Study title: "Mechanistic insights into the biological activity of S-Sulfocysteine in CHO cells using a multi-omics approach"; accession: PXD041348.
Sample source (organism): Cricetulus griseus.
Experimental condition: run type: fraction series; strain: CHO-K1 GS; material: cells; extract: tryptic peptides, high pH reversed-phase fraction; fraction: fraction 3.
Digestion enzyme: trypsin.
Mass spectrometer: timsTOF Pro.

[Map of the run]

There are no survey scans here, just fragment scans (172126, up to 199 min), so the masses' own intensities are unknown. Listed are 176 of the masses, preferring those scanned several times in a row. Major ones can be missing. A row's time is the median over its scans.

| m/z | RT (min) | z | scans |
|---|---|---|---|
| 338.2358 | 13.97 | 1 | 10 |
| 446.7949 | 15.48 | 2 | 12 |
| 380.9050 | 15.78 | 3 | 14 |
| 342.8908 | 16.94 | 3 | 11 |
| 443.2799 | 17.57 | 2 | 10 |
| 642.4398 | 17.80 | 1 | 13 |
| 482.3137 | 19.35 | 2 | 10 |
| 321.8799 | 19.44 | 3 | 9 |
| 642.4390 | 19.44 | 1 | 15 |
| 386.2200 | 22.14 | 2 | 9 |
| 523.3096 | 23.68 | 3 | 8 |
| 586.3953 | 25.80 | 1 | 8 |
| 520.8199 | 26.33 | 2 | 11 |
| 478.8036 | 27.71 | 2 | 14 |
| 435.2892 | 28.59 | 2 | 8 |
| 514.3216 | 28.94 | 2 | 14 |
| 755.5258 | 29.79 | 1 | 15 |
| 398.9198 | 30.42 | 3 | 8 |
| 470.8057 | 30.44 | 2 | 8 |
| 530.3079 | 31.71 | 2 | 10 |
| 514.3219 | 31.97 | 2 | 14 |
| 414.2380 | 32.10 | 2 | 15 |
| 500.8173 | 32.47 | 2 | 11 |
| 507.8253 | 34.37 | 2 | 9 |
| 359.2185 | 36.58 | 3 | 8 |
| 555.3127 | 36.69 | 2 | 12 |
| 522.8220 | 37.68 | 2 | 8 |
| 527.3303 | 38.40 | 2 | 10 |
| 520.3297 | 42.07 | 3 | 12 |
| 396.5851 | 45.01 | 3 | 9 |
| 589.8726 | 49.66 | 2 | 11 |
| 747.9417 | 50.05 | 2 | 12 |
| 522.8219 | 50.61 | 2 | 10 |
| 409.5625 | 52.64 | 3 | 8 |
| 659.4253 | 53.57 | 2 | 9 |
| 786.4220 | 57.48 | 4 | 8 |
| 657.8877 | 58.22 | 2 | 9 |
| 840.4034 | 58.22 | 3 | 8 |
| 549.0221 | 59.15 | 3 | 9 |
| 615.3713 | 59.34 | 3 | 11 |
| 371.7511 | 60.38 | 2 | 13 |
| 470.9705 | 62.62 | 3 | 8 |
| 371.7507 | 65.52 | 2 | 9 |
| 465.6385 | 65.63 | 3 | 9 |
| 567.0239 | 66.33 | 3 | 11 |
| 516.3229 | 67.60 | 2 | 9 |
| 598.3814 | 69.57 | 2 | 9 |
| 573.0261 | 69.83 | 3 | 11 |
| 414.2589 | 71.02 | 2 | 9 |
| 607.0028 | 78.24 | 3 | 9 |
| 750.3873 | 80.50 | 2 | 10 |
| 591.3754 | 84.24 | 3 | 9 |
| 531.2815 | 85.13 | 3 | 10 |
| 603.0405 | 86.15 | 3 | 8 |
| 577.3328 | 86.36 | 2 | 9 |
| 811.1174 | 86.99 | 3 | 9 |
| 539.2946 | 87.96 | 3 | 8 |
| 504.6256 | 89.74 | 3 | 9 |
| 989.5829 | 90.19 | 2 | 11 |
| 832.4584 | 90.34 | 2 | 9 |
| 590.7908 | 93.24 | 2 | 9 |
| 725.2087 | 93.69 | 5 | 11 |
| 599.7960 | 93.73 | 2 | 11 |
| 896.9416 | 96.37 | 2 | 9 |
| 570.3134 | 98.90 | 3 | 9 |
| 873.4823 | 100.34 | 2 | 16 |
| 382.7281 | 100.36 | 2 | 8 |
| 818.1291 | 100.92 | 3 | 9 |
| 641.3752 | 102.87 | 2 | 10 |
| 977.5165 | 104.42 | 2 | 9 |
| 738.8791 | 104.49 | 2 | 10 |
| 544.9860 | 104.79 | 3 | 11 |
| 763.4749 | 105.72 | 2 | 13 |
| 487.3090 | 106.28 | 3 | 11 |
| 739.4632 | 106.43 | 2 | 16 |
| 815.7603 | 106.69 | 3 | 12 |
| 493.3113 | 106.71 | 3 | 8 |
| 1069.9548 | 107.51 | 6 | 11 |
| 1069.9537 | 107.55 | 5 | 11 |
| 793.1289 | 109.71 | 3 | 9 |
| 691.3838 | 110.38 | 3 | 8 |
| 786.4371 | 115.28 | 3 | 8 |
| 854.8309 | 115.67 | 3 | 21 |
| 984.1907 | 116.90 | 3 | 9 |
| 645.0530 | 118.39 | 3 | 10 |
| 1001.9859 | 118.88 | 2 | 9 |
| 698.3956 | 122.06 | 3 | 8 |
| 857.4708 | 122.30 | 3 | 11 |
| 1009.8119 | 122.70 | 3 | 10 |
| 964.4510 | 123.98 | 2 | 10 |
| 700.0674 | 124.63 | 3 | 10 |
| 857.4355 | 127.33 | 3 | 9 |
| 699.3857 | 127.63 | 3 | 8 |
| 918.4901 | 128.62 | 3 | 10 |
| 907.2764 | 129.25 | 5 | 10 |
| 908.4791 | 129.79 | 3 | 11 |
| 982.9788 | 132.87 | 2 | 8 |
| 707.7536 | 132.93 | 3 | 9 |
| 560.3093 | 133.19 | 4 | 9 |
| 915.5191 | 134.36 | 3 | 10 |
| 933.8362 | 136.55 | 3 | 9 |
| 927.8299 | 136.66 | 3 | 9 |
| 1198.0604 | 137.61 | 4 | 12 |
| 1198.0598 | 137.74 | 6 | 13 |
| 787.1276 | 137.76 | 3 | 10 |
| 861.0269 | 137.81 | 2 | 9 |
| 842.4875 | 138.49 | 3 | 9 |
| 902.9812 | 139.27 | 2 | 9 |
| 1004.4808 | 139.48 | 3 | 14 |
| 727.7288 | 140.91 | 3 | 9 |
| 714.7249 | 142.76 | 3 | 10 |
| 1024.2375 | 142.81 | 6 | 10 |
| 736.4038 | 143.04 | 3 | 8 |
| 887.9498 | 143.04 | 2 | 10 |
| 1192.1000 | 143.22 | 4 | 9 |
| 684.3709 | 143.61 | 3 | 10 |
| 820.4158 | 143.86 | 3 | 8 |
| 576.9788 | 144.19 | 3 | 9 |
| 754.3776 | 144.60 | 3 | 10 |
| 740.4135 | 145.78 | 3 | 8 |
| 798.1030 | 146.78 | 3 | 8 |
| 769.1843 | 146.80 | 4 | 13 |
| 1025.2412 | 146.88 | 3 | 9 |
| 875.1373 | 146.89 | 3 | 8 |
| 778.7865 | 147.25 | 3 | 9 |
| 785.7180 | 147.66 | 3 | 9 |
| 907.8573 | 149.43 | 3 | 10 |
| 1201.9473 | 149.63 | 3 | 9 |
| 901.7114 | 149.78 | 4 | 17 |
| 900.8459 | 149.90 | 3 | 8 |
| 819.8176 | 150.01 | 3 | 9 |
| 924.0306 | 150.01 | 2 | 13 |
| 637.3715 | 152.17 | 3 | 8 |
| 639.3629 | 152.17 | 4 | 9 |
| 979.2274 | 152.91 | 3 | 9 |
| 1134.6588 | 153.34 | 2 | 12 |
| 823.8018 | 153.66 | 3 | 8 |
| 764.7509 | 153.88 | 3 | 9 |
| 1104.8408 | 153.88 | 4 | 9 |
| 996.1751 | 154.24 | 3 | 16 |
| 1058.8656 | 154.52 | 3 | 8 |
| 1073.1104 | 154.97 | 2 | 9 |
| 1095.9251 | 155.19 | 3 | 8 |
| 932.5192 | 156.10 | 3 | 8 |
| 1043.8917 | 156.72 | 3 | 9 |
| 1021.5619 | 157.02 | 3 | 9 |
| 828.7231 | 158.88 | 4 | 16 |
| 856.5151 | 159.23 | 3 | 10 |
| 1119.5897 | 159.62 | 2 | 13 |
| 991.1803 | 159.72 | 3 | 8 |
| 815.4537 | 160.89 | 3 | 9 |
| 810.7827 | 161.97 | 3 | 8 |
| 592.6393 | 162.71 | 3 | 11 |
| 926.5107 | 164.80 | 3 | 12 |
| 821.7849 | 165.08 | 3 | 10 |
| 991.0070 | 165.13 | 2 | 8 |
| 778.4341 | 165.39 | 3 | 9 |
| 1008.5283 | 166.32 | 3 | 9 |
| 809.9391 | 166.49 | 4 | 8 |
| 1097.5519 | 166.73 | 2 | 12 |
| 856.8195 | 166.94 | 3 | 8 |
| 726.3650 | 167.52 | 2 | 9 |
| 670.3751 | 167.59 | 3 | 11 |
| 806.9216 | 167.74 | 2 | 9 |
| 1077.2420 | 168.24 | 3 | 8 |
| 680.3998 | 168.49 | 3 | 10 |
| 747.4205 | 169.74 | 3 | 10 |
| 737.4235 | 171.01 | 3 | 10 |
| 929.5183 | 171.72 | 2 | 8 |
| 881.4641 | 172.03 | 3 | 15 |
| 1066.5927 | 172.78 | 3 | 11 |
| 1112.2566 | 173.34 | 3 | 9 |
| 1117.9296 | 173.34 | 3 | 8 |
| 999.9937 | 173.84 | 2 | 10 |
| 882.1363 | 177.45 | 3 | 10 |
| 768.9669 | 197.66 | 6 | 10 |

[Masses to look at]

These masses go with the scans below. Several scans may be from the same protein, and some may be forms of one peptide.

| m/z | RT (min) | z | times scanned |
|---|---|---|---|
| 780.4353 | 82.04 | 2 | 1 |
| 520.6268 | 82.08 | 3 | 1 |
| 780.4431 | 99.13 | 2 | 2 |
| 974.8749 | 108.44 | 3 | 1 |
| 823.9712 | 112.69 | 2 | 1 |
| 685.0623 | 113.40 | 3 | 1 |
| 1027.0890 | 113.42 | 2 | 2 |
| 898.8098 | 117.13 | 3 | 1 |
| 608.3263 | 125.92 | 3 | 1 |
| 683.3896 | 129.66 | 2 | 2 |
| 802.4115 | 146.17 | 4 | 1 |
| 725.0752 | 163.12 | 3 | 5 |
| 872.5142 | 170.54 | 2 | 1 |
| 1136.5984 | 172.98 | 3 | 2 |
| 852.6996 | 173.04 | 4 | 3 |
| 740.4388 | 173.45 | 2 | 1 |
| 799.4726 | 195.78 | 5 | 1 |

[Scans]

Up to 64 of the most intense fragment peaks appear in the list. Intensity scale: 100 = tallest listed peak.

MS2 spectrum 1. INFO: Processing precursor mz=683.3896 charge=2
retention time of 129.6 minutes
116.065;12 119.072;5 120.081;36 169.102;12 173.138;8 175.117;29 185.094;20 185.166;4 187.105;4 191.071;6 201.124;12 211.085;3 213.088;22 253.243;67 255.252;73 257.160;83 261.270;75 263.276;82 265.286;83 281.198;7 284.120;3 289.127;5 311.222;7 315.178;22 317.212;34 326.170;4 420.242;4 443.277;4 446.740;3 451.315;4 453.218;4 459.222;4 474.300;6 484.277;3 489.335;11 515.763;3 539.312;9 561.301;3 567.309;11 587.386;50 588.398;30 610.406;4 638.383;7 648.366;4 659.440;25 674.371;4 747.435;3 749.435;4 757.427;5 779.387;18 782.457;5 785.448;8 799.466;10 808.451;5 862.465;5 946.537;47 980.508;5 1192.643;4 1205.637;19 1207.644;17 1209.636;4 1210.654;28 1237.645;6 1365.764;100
Peptide matches:
1) (tmtpro)-DFPDLSVLR | confident
Assigned peaks: parent (1365.764), y5 (587.386), y8 (946.537), immonium F (120.081), y1 (175.117), b4 (779.387), b2 (567.309), y7 (799.466), a2 (539.312), y4 (474.300), b1 (420.242)
Probably mixed in: (tmtpro)-AIVAIENPADVSVISSR, 3+, precursor 682.39. Ions: b2 (489.335), y6 (648.366), b4 (659.440), y7 (747.435), y8 (862.465)

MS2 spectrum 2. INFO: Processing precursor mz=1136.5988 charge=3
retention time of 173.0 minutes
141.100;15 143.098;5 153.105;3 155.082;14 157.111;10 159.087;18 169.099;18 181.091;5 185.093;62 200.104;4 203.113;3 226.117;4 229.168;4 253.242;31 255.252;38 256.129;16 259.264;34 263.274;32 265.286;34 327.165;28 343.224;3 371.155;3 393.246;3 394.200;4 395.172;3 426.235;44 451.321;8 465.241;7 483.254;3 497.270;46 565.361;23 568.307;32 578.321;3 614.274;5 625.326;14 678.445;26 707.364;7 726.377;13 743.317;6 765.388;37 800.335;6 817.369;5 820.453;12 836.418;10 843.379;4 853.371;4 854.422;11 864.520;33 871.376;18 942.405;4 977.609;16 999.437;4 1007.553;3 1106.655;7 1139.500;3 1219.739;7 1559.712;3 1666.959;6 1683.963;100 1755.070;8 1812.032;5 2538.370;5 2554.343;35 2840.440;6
Peptide matches:
1) (ac)-AAAAVAAGTGAPAGTESAEGAPGPAAALELWLNK(tmtpro) | confident
Assigned peaks: y13 (1683.963), b2 (185.093), b6 (497.270), b5 (426.235), b10-H2O (765.388), y23 (2554.343), y4 (864.520), b7 (568.307), b4 (327.165), y3 (678.445), y2 (565.361), b3 (256.129), y5 (977.609), int(PG) (155.082), b8 (625.326), b9 (726.377), b11 (854.422), b11-H2O (836.418), y1 (451.321), y6 (1106.655), int(PGPAAA) (465.241), y7 (1219.739), y13-NH3 (1666.959), y27 (2840.440), y15 (1812.032), int(GAP) (226.117), int(AAG) (200.104)

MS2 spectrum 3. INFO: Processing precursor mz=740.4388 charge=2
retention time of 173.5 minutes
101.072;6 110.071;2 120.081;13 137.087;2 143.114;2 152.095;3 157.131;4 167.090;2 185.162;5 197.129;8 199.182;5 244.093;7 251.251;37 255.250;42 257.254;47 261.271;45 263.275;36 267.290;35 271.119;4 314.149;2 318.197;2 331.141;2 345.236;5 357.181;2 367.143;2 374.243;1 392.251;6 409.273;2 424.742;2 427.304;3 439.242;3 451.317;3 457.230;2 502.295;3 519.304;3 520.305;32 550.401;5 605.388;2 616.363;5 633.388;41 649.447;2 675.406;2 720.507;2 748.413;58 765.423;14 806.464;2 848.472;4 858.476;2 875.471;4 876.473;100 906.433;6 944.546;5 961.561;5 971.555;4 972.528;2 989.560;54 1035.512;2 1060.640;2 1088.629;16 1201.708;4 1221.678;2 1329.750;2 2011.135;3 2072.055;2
Peptide matches:
1) (tmtpro)-SQIDQLVLIF | confident
Assigned peaks: b5 (876.473), b4 (748.413), b6 (989.560), b3 (633.388), b2 (520.305), b7 (1088.629), immonium F (120.081), int(DQ) (244.093), immonium Q (101.072), b1 (392.251), b3-NH3 (616.363), a6 (961.561), b6-H2O (971.555), b8 (1201.708), b2-H2O (502.295), b6-NH3 (972.528), a3 (605.388), y3-H2O (374.243)

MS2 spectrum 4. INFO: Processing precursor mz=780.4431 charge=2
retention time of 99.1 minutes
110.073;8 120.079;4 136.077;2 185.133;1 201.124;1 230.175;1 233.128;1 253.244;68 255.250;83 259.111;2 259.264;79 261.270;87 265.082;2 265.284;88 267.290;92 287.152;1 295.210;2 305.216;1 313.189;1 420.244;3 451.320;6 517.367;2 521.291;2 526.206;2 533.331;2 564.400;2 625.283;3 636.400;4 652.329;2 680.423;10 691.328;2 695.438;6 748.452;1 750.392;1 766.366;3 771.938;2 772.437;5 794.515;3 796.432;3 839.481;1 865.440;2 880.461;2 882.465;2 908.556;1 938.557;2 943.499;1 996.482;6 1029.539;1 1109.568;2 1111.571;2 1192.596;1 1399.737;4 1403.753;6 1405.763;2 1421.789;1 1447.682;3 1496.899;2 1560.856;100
Peptide matches:
1) (tmtpro)-SEMNVMIK(tmtpro) | fairly confident
Assigned peaks: b6 (996.482), y3 (695.438), y1 (451.320), b4 (766.366), y4 (794.515), b5 (865.440), b7 (1109.568), b2 (521.291), parent-NH3++ (771.938), y2 (564.400), b3 (652.329), intact tag (305.216), y5 (908.556)

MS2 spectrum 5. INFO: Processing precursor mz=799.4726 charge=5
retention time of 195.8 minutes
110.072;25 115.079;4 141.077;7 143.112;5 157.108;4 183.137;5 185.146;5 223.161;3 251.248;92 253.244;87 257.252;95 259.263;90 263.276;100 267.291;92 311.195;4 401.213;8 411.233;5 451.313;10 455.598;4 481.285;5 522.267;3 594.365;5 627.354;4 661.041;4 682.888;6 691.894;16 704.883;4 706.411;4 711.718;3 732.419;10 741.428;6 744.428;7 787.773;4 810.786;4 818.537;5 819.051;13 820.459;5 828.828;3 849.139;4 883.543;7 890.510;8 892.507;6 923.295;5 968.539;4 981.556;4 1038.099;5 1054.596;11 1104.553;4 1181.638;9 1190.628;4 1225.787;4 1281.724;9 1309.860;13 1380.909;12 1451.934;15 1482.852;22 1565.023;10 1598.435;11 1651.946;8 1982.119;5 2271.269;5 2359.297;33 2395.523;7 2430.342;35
Peptide matches: no peptide assigned

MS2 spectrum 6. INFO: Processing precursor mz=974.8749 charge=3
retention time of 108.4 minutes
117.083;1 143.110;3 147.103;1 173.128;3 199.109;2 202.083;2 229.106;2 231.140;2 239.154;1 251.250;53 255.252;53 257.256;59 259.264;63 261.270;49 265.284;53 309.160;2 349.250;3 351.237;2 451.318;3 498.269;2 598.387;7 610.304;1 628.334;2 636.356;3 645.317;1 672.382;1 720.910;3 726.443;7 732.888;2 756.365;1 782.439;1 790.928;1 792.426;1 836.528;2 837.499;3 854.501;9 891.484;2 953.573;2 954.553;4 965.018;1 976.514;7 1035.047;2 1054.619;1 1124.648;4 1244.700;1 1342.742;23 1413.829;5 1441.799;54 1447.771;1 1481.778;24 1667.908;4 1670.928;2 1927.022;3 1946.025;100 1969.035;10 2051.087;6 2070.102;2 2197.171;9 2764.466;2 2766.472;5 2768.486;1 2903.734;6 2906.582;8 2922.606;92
Peptide matches:
1) (tmtpro)-EK(tmtpro)EEFAVPENSTVQQFK(tmtpro) | confident
Assigned peaks: parent (2922.606), b7 (1441.799), y10 (1481.778), b6 (1342.742), b14 (2197.171), y4 (854.501), y2 (598.387), y3 (726.443), b12-H2O++ (976.514), b13-H2O (2051.087), b9 (1667.908), b4 (1124.648), b5++ (636.356), y1 (451.318), b13++ (1035.047), y10-NH3++ (732.888), b10++ (891.484), y5 (953.573), y6 (1054.619), y11++ (790.928)

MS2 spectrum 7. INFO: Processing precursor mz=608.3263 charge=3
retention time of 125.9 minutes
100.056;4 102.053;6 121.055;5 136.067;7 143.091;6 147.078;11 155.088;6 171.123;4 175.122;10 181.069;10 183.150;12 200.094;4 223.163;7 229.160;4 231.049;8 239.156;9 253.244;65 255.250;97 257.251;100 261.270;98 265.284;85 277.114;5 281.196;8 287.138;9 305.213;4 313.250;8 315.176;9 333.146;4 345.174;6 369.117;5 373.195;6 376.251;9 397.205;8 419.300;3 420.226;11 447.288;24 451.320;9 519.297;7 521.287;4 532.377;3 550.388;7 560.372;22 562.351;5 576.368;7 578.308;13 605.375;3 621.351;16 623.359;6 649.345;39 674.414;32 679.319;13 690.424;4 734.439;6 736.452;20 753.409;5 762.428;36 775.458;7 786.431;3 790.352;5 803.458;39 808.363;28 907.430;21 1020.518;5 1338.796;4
Peptide matches:
1) (tmtpro)-AALNELVEC(cam)VGSTR | confident
Assigned peaks: b5 (803.458), b4 (674.414), y7 (808.363), b2 (447.288), b3 (560.372), y8 (907.430), y6 (679.319), b1 (376.251), a5 (775.458), int(VGST) (345.174), y9 (1020.518), y7-H2O (790.352), intact tag (305.213), a3 (532.377), b5-NH3 (786.431)
Probably mixed in: (tmtpro)-TDGALLPIGEVK(tmtpro), 3+, precursor 607.70. Ions: y1 (451.320), b2 (521.287), y2 (550.388), b3 (578.308), b4 (649.345), y4 (736.452), b5 (762.428)

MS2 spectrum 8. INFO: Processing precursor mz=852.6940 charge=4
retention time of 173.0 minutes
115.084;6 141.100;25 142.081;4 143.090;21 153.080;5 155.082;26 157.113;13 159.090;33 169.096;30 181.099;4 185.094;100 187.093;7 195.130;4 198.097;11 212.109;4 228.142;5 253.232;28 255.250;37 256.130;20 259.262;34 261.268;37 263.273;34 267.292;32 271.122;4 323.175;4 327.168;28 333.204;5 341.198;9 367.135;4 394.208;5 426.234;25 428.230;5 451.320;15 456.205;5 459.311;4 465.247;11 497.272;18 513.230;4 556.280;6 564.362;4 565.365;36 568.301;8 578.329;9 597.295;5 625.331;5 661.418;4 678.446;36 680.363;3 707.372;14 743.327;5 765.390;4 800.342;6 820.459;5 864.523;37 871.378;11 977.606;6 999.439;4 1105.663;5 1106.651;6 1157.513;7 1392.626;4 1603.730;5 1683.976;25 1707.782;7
The same neutral mass as scan 2, at another charge and at about the same time. Shared peaks include scan 2's b8, y1, y2, y3, y4, y5, y6 and y13.
Peptide matches:
1) (ac)-AAAAVAAGTGAPAGTESAEGAPGPAAALELWLNK(tmtpro) | fairly confident
Assigned peaks: b2 (185.094), y4 (864.523), y3 (678.446), y2 (565.365), immonium W (159.090), int(AP) (169.096), b4 (327.168), int(PG) (155.082), y13 (1683.976), b5 (426.234), b3 (256.130), b6 (497.272), y1 (451.320), int(PGPAAA) (465.247), b7 (568.301), y6 (1106.651), y5 (977.606), int(PGPAA) (394.208), b8 (625.331), b10-H2O (765.390), y3-NH3 (661.418)

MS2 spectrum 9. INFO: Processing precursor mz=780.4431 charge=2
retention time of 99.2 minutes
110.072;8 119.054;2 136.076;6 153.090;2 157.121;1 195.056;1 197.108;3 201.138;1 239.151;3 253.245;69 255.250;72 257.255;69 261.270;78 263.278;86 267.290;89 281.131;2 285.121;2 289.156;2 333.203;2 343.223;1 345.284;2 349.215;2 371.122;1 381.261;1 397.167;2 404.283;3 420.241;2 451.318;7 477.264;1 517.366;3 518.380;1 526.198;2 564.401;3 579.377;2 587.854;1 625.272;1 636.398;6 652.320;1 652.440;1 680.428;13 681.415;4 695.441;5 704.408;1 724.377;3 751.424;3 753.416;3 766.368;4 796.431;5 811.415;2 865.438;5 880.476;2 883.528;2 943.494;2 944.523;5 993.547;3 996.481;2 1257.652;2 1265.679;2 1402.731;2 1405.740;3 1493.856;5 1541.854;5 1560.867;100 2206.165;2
Same precursor as scan 4 and at about the same time. Shared peaks include that scan's b3, b4, b5, b6, y1, y2 and y3.
Peptide matches:
1) (tmtpro)-SEMNVMIK(tmtpro) | fairly confident
Assigned peaks: y1 (451.318), y3 (695.441), b5 (865.438), b4 (766.368), y2 (564.401), b6 (996.481), b3 (652.320)
Probably mixed in: (tmtpro)-VIYPTDSQGQFC(cam)GQK(tmtpro), 3+, precursor 779.41. Ions: b2 (517.366), y2 (579.377), y3 (636.398), b3 (680.428), y4 (796.431), y5 (943.494), b6 (993.547)

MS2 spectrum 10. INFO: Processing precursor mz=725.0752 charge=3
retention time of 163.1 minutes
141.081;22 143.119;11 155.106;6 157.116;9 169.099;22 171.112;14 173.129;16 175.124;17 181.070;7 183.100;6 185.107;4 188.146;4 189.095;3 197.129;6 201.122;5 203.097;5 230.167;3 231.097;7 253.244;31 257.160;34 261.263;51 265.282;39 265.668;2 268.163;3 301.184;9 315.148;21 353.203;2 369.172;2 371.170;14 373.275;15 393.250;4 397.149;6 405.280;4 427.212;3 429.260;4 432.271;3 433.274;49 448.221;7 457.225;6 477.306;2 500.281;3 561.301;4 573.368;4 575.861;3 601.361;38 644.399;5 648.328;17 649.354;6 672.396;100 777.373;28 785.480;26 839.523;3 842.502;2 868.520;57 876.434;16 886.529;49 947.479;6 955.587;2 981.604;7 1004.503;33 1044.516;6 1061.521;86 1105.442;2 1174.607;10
Peptide matches:
1) (tmtpro)-QPAAITLLGGAVESLSADR | confident
Assigned peaks: b4 (672.396), y11 (1061.521), b6-H2O (868.520), b1 (433.274), b6 (886.529), b3 (601.361), y10 (1004.503), y7 (777.373), b5 (785.480), y6 (648.328), y8 (876.434), int(SL-CO) (173.129), int(LG) (171.112), int(LG-CO) (143.119), y12 (1174.607), y4 (448.221), b7-H2O (981.604), y9 (947.479), y11-NH3 (1044.516), int(SL) (201.122), a1 (405.280), y5 (561.301), a3 (573.368)

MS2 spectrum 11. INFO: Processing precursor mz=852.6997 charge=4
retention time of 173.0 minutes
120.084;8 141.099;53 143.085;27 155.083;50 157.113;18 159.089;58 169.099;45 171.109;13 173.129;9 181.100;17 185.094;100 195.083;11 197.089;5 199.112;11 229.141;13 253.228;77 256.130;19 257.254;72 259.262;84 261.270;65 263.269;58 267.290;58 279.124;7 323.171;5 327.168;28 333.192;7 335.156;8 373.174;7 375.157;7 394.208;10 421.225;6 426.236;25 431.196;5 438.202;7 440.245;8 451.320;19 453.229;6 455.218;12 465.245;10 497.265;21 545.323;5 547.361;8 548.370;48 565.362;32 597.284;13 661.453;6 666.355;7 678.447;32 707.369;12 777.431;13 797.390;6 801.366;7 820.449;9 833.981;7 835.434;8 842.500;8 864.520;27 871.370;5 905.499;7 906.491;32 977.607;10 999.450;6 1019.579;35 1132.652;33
Same neutral mass as scan 2, in a different charge state and at about the same time. Recurring here: that scan's b4, b5, b6, y1, y2, y3, y4 and y5.
Peptide matches:
1) (ac)-AAAAVAAGTGAPAGTESAEGAPGPAAALELWLNK(tmtpro) | fairly confident
Assigned peaks: b2 (185.094), immonium W (159.089), y2 (565.362), y3 (678.447), b4 (327.168), y4 (864.520), b5 (426.236), b6 (497.265), y1 (451.320), b3 (256.130), int(PGPAAA) (465.245), int(PGPAA) (394.208), y5 (977.607), y13++ (842.500), y13-NH3++ (833.981), int(APGP) (323.171), y6-NH3++ (545.323)

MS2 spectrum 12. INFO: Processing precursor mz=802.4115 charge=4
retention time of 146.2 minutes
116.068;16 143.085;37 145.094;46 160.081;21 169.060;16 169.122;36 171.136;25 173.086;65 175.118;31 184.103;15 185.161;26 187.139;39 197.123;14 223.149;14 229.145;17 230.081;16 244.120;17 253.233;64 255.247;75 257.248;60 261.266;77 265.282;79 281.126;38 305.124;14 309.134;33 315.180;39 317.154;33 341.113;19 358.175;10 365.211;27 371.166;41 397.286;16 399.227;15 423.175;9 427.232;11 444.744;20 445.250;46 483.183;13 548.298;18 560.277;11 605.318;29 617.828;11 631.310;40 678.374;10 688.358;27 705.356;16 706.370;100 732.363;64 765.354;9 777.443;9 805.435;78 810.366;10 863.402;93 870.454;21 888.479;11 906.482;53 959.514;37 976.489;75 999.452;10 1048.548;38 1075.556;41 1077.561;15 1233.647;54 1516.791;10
Peptide matches: no reliable match

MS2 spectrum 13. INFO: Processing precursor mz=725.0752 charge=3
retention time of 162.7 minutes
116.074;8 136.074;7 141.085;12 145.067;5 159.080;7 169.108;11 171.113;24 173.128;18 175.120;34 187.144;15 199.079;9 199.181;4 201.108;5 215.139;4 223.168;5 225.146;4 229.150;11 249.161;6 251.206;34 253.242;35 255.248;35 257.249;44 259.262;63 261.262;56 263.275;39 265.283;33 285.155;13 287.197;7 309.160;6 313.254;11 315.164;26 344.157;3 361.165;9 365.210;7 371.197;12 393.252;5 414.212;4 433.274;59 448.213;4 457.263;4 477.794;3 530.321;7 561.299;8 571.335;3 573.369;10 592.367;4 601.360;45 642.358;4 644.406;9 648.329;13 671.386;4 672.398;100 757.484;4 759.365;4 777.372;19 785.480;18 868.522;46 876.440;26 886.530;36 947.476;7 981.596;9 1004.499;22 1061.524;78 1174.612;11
Same precursor as scan 10 and at about the same time. Shared peaks include scan 10's y5, y6, y7, y8, y9, y10, y11 and y12.
Peptide matches:
1) (tmtpro)-QPAAITLLGGAVESLSADR | confident
Assigned peaks: b4 (672.398), y11 (1061.524), b1 (433.274), b6-H2O (868.522), b3 (601.360), b6 (886.530), y1 (175.120), y8 (876.440), int(LG) (171.113), y10 (1004.499), y7 (777.372), b5 (785.480), int(IT-CO) (187.144), int(GGAV) (285.155), y6 (648.329), y12 (1174.612), a3 (573.369), a4 (644.406), b7-H2O (981.596), y5 (561.299), y9 (947.476), b2 (530.321), y7-H2O (759.365), int(IT) (215.139), y4 (448.213), a5 (757.484), y3-NH3 (344.157)

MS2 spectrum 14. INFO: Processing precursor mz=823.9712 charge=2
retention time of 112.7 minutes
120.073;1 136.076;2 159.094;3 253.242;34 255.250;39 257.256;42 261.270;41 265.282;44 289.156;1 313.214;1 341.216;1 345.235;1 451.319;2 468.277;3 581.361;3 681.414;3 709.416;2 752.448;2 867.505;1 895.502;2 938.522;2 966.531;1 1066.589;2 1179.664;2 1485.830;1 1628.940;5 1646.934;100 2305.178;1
Peptide matches:
1) (tmtpro)-YLGAWATEK(tmtpro) | fairly confident
Assigned peaks: parent (1646.934), immonium W (159.094), y3 (681.414), b1 (468.277), b2 (581.361), b4 (709.416), immonium Y (136.076), b5 (895.502), y4 (752.448), y5 (938.522), y8 (1179.664), y1 (451.319), y7 (1066.589), b6 (966.531), a5 (867.505)

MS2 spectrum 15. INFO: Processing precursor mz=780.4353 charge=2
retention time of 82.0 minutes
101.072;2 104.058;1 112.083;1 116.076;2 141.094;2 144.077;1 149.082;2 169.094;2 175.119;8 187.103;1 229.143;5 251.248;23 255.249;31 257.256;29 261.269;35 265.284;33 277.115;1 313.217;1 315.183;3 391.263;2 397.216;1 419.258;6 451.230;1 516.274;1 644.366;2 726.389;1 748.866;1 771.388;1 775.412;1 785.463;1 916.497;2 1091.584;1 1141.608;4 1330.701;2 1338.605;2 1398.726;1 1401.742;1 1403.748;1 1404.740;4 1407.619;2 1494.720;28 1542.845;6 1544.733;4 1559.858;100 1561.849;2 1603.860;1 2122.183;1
Peptide matches:
1) (tmtpro)-NPQMQQLIQR | leaning
Assigned peaks: parent (1559.858), y1 (175.119), b1 (419.258), y9 (1141.608), y7 (916.497), b3 (644.366), immonium Q (101.072), a1 (391.263), y6 (785.463), b4 (775.412)

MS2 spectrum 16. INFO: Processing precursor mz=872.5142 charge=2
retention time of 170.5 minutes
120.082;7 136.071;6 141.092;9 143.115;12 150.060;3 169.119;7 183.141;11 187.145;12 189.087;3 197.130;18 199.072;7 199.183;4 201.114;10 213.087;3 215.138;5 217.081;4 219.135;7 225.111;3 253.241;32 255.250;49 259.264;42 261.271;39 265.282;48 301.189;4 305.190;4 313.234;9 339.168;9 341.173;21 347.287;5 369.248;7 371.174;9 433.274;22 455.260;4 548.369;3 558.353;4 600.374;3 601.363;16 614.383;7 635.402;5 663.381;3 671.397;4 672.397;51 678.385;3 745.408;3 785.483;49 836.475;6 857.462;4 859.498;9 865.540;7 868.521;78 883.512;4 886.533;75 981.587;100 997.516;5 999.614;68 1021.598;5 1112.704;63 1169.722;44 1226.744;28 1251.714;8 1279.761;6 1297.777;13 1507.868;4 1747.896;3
Against scan 10, the neutral mass is about 429.19 Da lighter. Shared peaks include scan 10's b1, b3, b4, b5 and b6. Shifted by that mass: that scan's y6 to 219.135 (y2 here), y12 to 745.408 (y8 here).
Peptide matches:
1) (tmtpro)-QPAAITLLGGAVESL | confident
Assigned peaks: b6-H2O (868.521), b6 (886.533), b7 (999.614), b8 (1112.704), b4 (672.397), b5 (785.483), b9 (1169.722), b10 (1226.744), b1 (433.274), int(IT-H2O) (197.130), b3 (601.363), b11 (1297.777), int(IT-CO) (187.145), y2 (219.135), int(ES-H2O) (199.072), b11-H2O (1279.761), int(IT) (215.138), int(ES) (217.081), b13-H2O (1507.868), y8 (745.408), int(ES-CO) (189.087)

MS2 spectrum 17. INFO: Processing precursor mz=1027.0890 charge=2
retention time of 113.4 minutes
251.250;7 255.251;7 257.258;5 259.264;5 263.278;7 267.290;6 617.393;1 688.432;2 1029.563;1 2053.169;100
Peptide matches:
1) (tmtpro)-VNVGNAVAAPVGEVTVPR | tentative
Assigned peaks: parent (2053.169), b3 (617.393)

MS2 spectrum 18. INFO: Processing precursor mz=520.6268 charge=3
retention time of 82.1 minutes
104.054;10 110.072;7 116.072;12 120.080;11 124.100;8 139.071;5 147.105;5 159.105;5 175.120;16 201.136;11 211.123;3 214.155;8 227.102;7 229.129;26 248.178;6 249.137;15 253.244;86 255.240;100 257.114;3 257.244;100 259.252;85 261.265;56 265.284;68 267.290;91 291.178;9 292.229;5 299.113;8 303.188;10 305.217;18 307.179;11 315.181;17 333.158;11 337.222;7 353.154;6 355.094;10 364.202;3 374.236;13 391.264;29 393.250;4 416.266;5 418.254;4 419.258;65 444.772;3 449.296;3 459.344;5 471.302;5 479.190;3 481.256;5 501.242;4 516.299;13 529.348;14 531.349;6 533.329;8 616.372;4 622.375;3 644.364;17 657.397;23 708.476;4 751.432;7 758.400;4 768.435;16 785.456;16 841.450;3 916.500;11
Peptide matches:
1) (tmtpro)-NPQMQQLIQR | confident
Assigned peaks: b1 (419.258), a1 (391.264), y5 (657.397), b3 (644.364), y1 (175.120), y6-NH3 (768.435), y6 (785.456), y4 (529.348), y7 (916.500), immonium M (104.054), y3 (416.266), a3 (616.372)

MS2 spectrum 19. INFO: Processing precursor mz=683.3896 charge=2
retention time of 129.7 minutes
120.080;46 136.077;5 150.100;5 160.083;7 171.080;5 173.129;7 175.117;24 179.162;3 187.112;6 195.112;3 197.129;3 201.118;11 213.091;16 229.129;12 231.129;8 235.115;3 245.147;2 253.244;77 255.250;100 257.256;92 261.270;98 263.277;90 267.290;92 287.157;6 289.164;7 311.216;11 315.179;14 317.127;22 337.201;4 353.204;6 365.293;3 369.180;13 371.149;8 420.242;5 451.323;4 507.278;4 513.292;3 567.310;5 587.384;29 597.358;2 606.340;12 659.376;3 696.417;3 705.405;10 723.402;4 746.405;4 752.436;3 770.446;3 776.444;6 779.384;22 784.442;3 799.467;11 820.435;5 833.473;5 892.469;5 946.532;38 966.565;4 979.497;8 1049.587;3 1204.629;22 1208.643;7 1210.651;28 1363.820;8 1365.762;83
The same precursor as scan 1 and at about the same time. Recurring here: scan 1's b1, b2, b4, y1, y5, y7 and y8.
Peptide matches:
1) (tmtpro)-DFPDLSVLR | confident
Assigned peaks: parent (1365.762), immonium F (120.080), y8 (946.532), y5 (587.384), y1 (175.117), b4 (779.384), y7 (799.467), b6 (979.497), b1 (420.242), b5 (892.469), b2 (567.310)

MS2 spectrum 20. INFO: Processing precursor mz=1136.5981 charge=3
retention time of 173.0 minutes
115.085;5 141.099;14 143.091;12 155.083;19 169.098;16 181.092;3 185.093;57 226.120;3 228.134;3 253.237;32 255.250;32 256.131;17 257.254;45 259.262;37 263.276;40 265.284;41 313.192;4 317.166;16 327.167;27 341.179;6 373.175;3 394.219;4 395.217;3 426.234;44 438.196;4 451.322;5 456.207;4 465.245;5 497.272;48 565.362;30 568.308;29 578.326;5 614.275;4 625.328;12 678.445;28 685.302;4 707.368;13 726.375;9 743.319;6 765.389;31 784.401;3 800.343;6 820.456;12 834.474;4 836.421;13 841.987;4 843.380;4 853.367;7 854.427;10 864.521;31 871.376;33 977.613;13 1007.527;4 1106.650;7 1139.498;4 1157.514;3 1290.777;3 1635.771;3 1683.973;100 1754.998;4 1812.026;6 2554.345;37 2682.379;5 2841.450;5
Same precursor as scan 2 and at about the same time. The peaks in common include scan 2's y2, y3, y4, y5, y6, y13, y15 and y23.
Peptide matches:
1) (ac)-AAAAVAAGTGAPAGTESAEGAPGPAAALELWLNK(tmtpro) | confident
Assigned peaks: y13 (1683.973), b2 (185.093), b6 (497.272), b5 (426.234), y23 (2554.345), b10-H2O (765.389), y4 (864.521), y2 (565.362), b7 (568.308), y3 (678.445), b4 (327.167), int(PG) (155.083), b3 (256.131), int(AP) (169.098), b11-H2O (836.421), y5 (977.613), b8 (625.328), b11 (854.427), b9 (726.375), y6 (1106.650), y15 (1812.026), y25 (2682.379), int(PGPAAA) (465.245), y1 (451.322), y14 (1754.998), int(PAGTE) (456.207), a3 (228.134), b20-H2O (1635.771), y8 (1290.777), int(GAP) (226.120)

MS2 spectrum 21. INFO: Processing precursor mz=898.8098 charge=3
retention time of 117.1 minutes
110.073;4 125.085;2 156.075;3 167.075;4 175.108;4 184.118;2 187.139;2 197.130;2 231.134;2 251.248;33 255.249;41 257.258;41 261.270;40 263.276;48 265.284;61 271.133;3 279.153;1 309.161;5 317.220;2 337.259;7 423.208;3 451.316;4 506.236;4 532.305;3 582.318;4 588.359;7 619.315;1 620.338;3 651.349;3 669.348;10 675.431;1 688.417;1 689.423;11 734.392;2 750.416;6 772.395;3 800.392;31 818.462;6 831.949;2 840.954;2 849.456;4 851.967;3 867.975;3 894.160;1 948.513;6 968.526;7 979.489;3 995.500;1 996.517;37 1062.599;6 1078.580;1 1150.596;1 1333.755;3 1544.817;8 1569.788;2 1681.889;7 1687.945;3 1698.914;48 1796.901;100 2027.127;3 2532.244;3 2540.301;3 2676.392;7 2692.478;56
Peptide matches:
1) (tmtpro)-YNSMPVPGPNGTILMETHK(tmtpro) | confident
Assigned peaks: y13 (1698.914), b6 (996.517), b4 (800.392), y3 (689.423), b3 (669.348), y11 (1544.817), y13-NH3 (1681.889), y6 (1062.599), y4 (818.462), immonium H (110.073), b2 (582.318), y1 (451.316), a4 (772.395), b3-H2O (651.349), b6-NH3 (979.489), y9 (1333.755), y13-H2O++ (840.954), b8 (1150.596)

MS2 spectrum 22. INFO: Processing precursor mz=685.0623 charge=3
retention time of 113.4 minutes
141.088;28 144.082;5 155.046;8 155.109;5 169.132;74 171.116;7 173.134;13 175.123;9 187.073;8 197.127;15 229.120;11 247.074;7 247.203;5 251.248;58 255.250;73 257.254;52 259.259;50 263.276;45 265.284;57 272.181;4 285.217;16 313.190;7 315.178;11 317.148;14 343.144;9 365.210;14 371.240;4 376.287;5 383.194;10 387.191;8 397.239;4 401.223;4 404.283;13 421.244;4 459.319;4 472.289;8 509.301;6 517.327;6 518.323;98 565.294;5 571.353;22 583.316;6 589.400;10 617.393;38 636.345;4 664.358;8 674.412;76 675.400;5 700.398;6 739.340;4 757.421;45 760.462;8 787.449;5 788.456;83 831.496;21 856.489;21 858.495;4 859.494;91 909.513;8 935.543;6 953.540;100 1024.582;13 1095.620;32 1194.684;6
Peptide matches:
1) (tmtpro)-VNVGNAVAAPVGEVTVPR | confident
Assigned peaks: y9 (953.540), b2 (518.323), b6 (859.494), b5 (788.456), b4 (674.412), int(PV-CO) (169.132), y7 (757.421), b3 (617.393), y11 (1095.620), y5 (571.353), y8 (856.489), a6 (831.496), int(PV) (197.127), b1 (404.283), y10 (1024.582), int(EV) (229.120), a3 (589.400), int(PVGE) (383.194), a5 (760.462), int(GE) (187.073), y4 (472.289), y6 (700.398), y12 (1194.684), a1 (376.287), y3 (371.240)

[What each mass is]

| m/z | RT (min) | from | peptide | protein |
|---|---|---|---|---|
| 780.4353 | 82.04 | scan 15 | (tmtpro)-NPQMQQLIQR (uncertain) | Ubqln2, if the peptide is right |
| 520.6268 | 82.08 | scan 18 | (tmtpro)-NPQMQQLIQR | Ubqln2 |
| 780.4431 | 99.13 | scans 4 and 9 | (tmtpro)-SEMNVMIK(tmtpro) | Impa1 |
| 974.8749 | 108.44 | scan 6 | (tmtpro)-EK(tmtpro)EEFAVPENSTVQQFK(tmtpro) | Ubqln2 |
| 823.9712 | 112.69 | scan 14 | (tmtpro)-YLGAWATEK(tmtpro) | ADP-ribosylation factor-binding protein GGA2 isoform X4 (A0A8C2MHD1) |
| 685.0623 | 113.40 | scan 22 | (tmtpro)-VNVGNAVAAPVGEVTVPR | ADP-ribosylation factor-binding protein GGA2 isoform X4 (A0A8C2MHD1) |
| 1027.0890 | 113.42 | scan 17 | (tmtpro)-VNVGNAVAAPVGEVTVPR (uncertain) | ADP-ribosylation factor-binding protein GGA2 isoform X4 (A0A8C2MHD1), if the peptide is right |
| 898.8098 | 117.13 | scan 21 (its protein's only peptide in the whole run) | (tmtpro)-YNSMPVPGPNGTILMETHK(tmtpro) | SLC31A1 (rests on one peptide) |
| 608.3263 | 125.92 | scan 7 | (tmtpro)-AALNELVEC(cam)VGSTR | Ppp2r5b |
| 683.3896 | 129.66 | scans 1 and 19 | (tmtpro)-DFPDLSVLR | ADP-ribosylation factor-binding protein GGA2 isoform X4 (A0A8C2MHD1) |
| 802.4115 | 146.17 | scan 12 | unlabelled | - |
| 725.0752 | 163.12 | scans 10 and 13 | (tmtpro)-QPAAITLLGGAVESLSADR | ADP-ribosylation factor-binding protein GGA2 isoform X4 (A0A8C2MHD1) |
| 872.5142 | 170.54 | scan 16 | (tmtpro)-QPAAITLLGGAVESL | ADP-ribosylation factor-binding protein GGA2 isoform X4 (A0A8C2MHD1) |
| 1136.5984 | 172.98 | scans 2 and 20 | (ac)-AAAAVAAGTGAPAGTESAEGAPGPAAALELWLNK(tmtpro) | ADP-ribosylation factor-binding protein GGA2 isoform X4 (A0A8C2MHD1) |
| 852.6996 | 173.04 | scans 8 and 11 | (ac)-AAAAVAAGTGAPAGTESAEGAPGPAAALELWLNK(tmtpro) | ADP-ribosylation factor-binding protein GGA2 isoform X4 (A0A8C2MHD1) |
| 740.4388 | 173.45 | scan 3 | (tmtpro)-SQIDQLVLIF | Ubqln2 |
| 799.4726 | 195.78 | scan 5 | unlabelled | - |

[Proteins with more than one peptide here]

- Scans 1, 2, 8, 10, 11, 13, 14, 16, 19, 20 and 22: 6 peptides of ADP-ribosylation factor-binding protein GGA2 isoform X4 (LOC100754853, A0A8C2MHD1). These scans cover residues 2-35, 121-129, 321-338, 390-408 and 595-603 of its 605 residues. Scan 17 may belong here too.
- Scans 3, 6 and 18: 3 peptides of Ubiquilin-2 isoform X2 (Ubqln2, A0A9J7GK18). These scans cover residues 43-59, 68-77 and 227-236 of its 647 residues. Scan 15 may belong here too.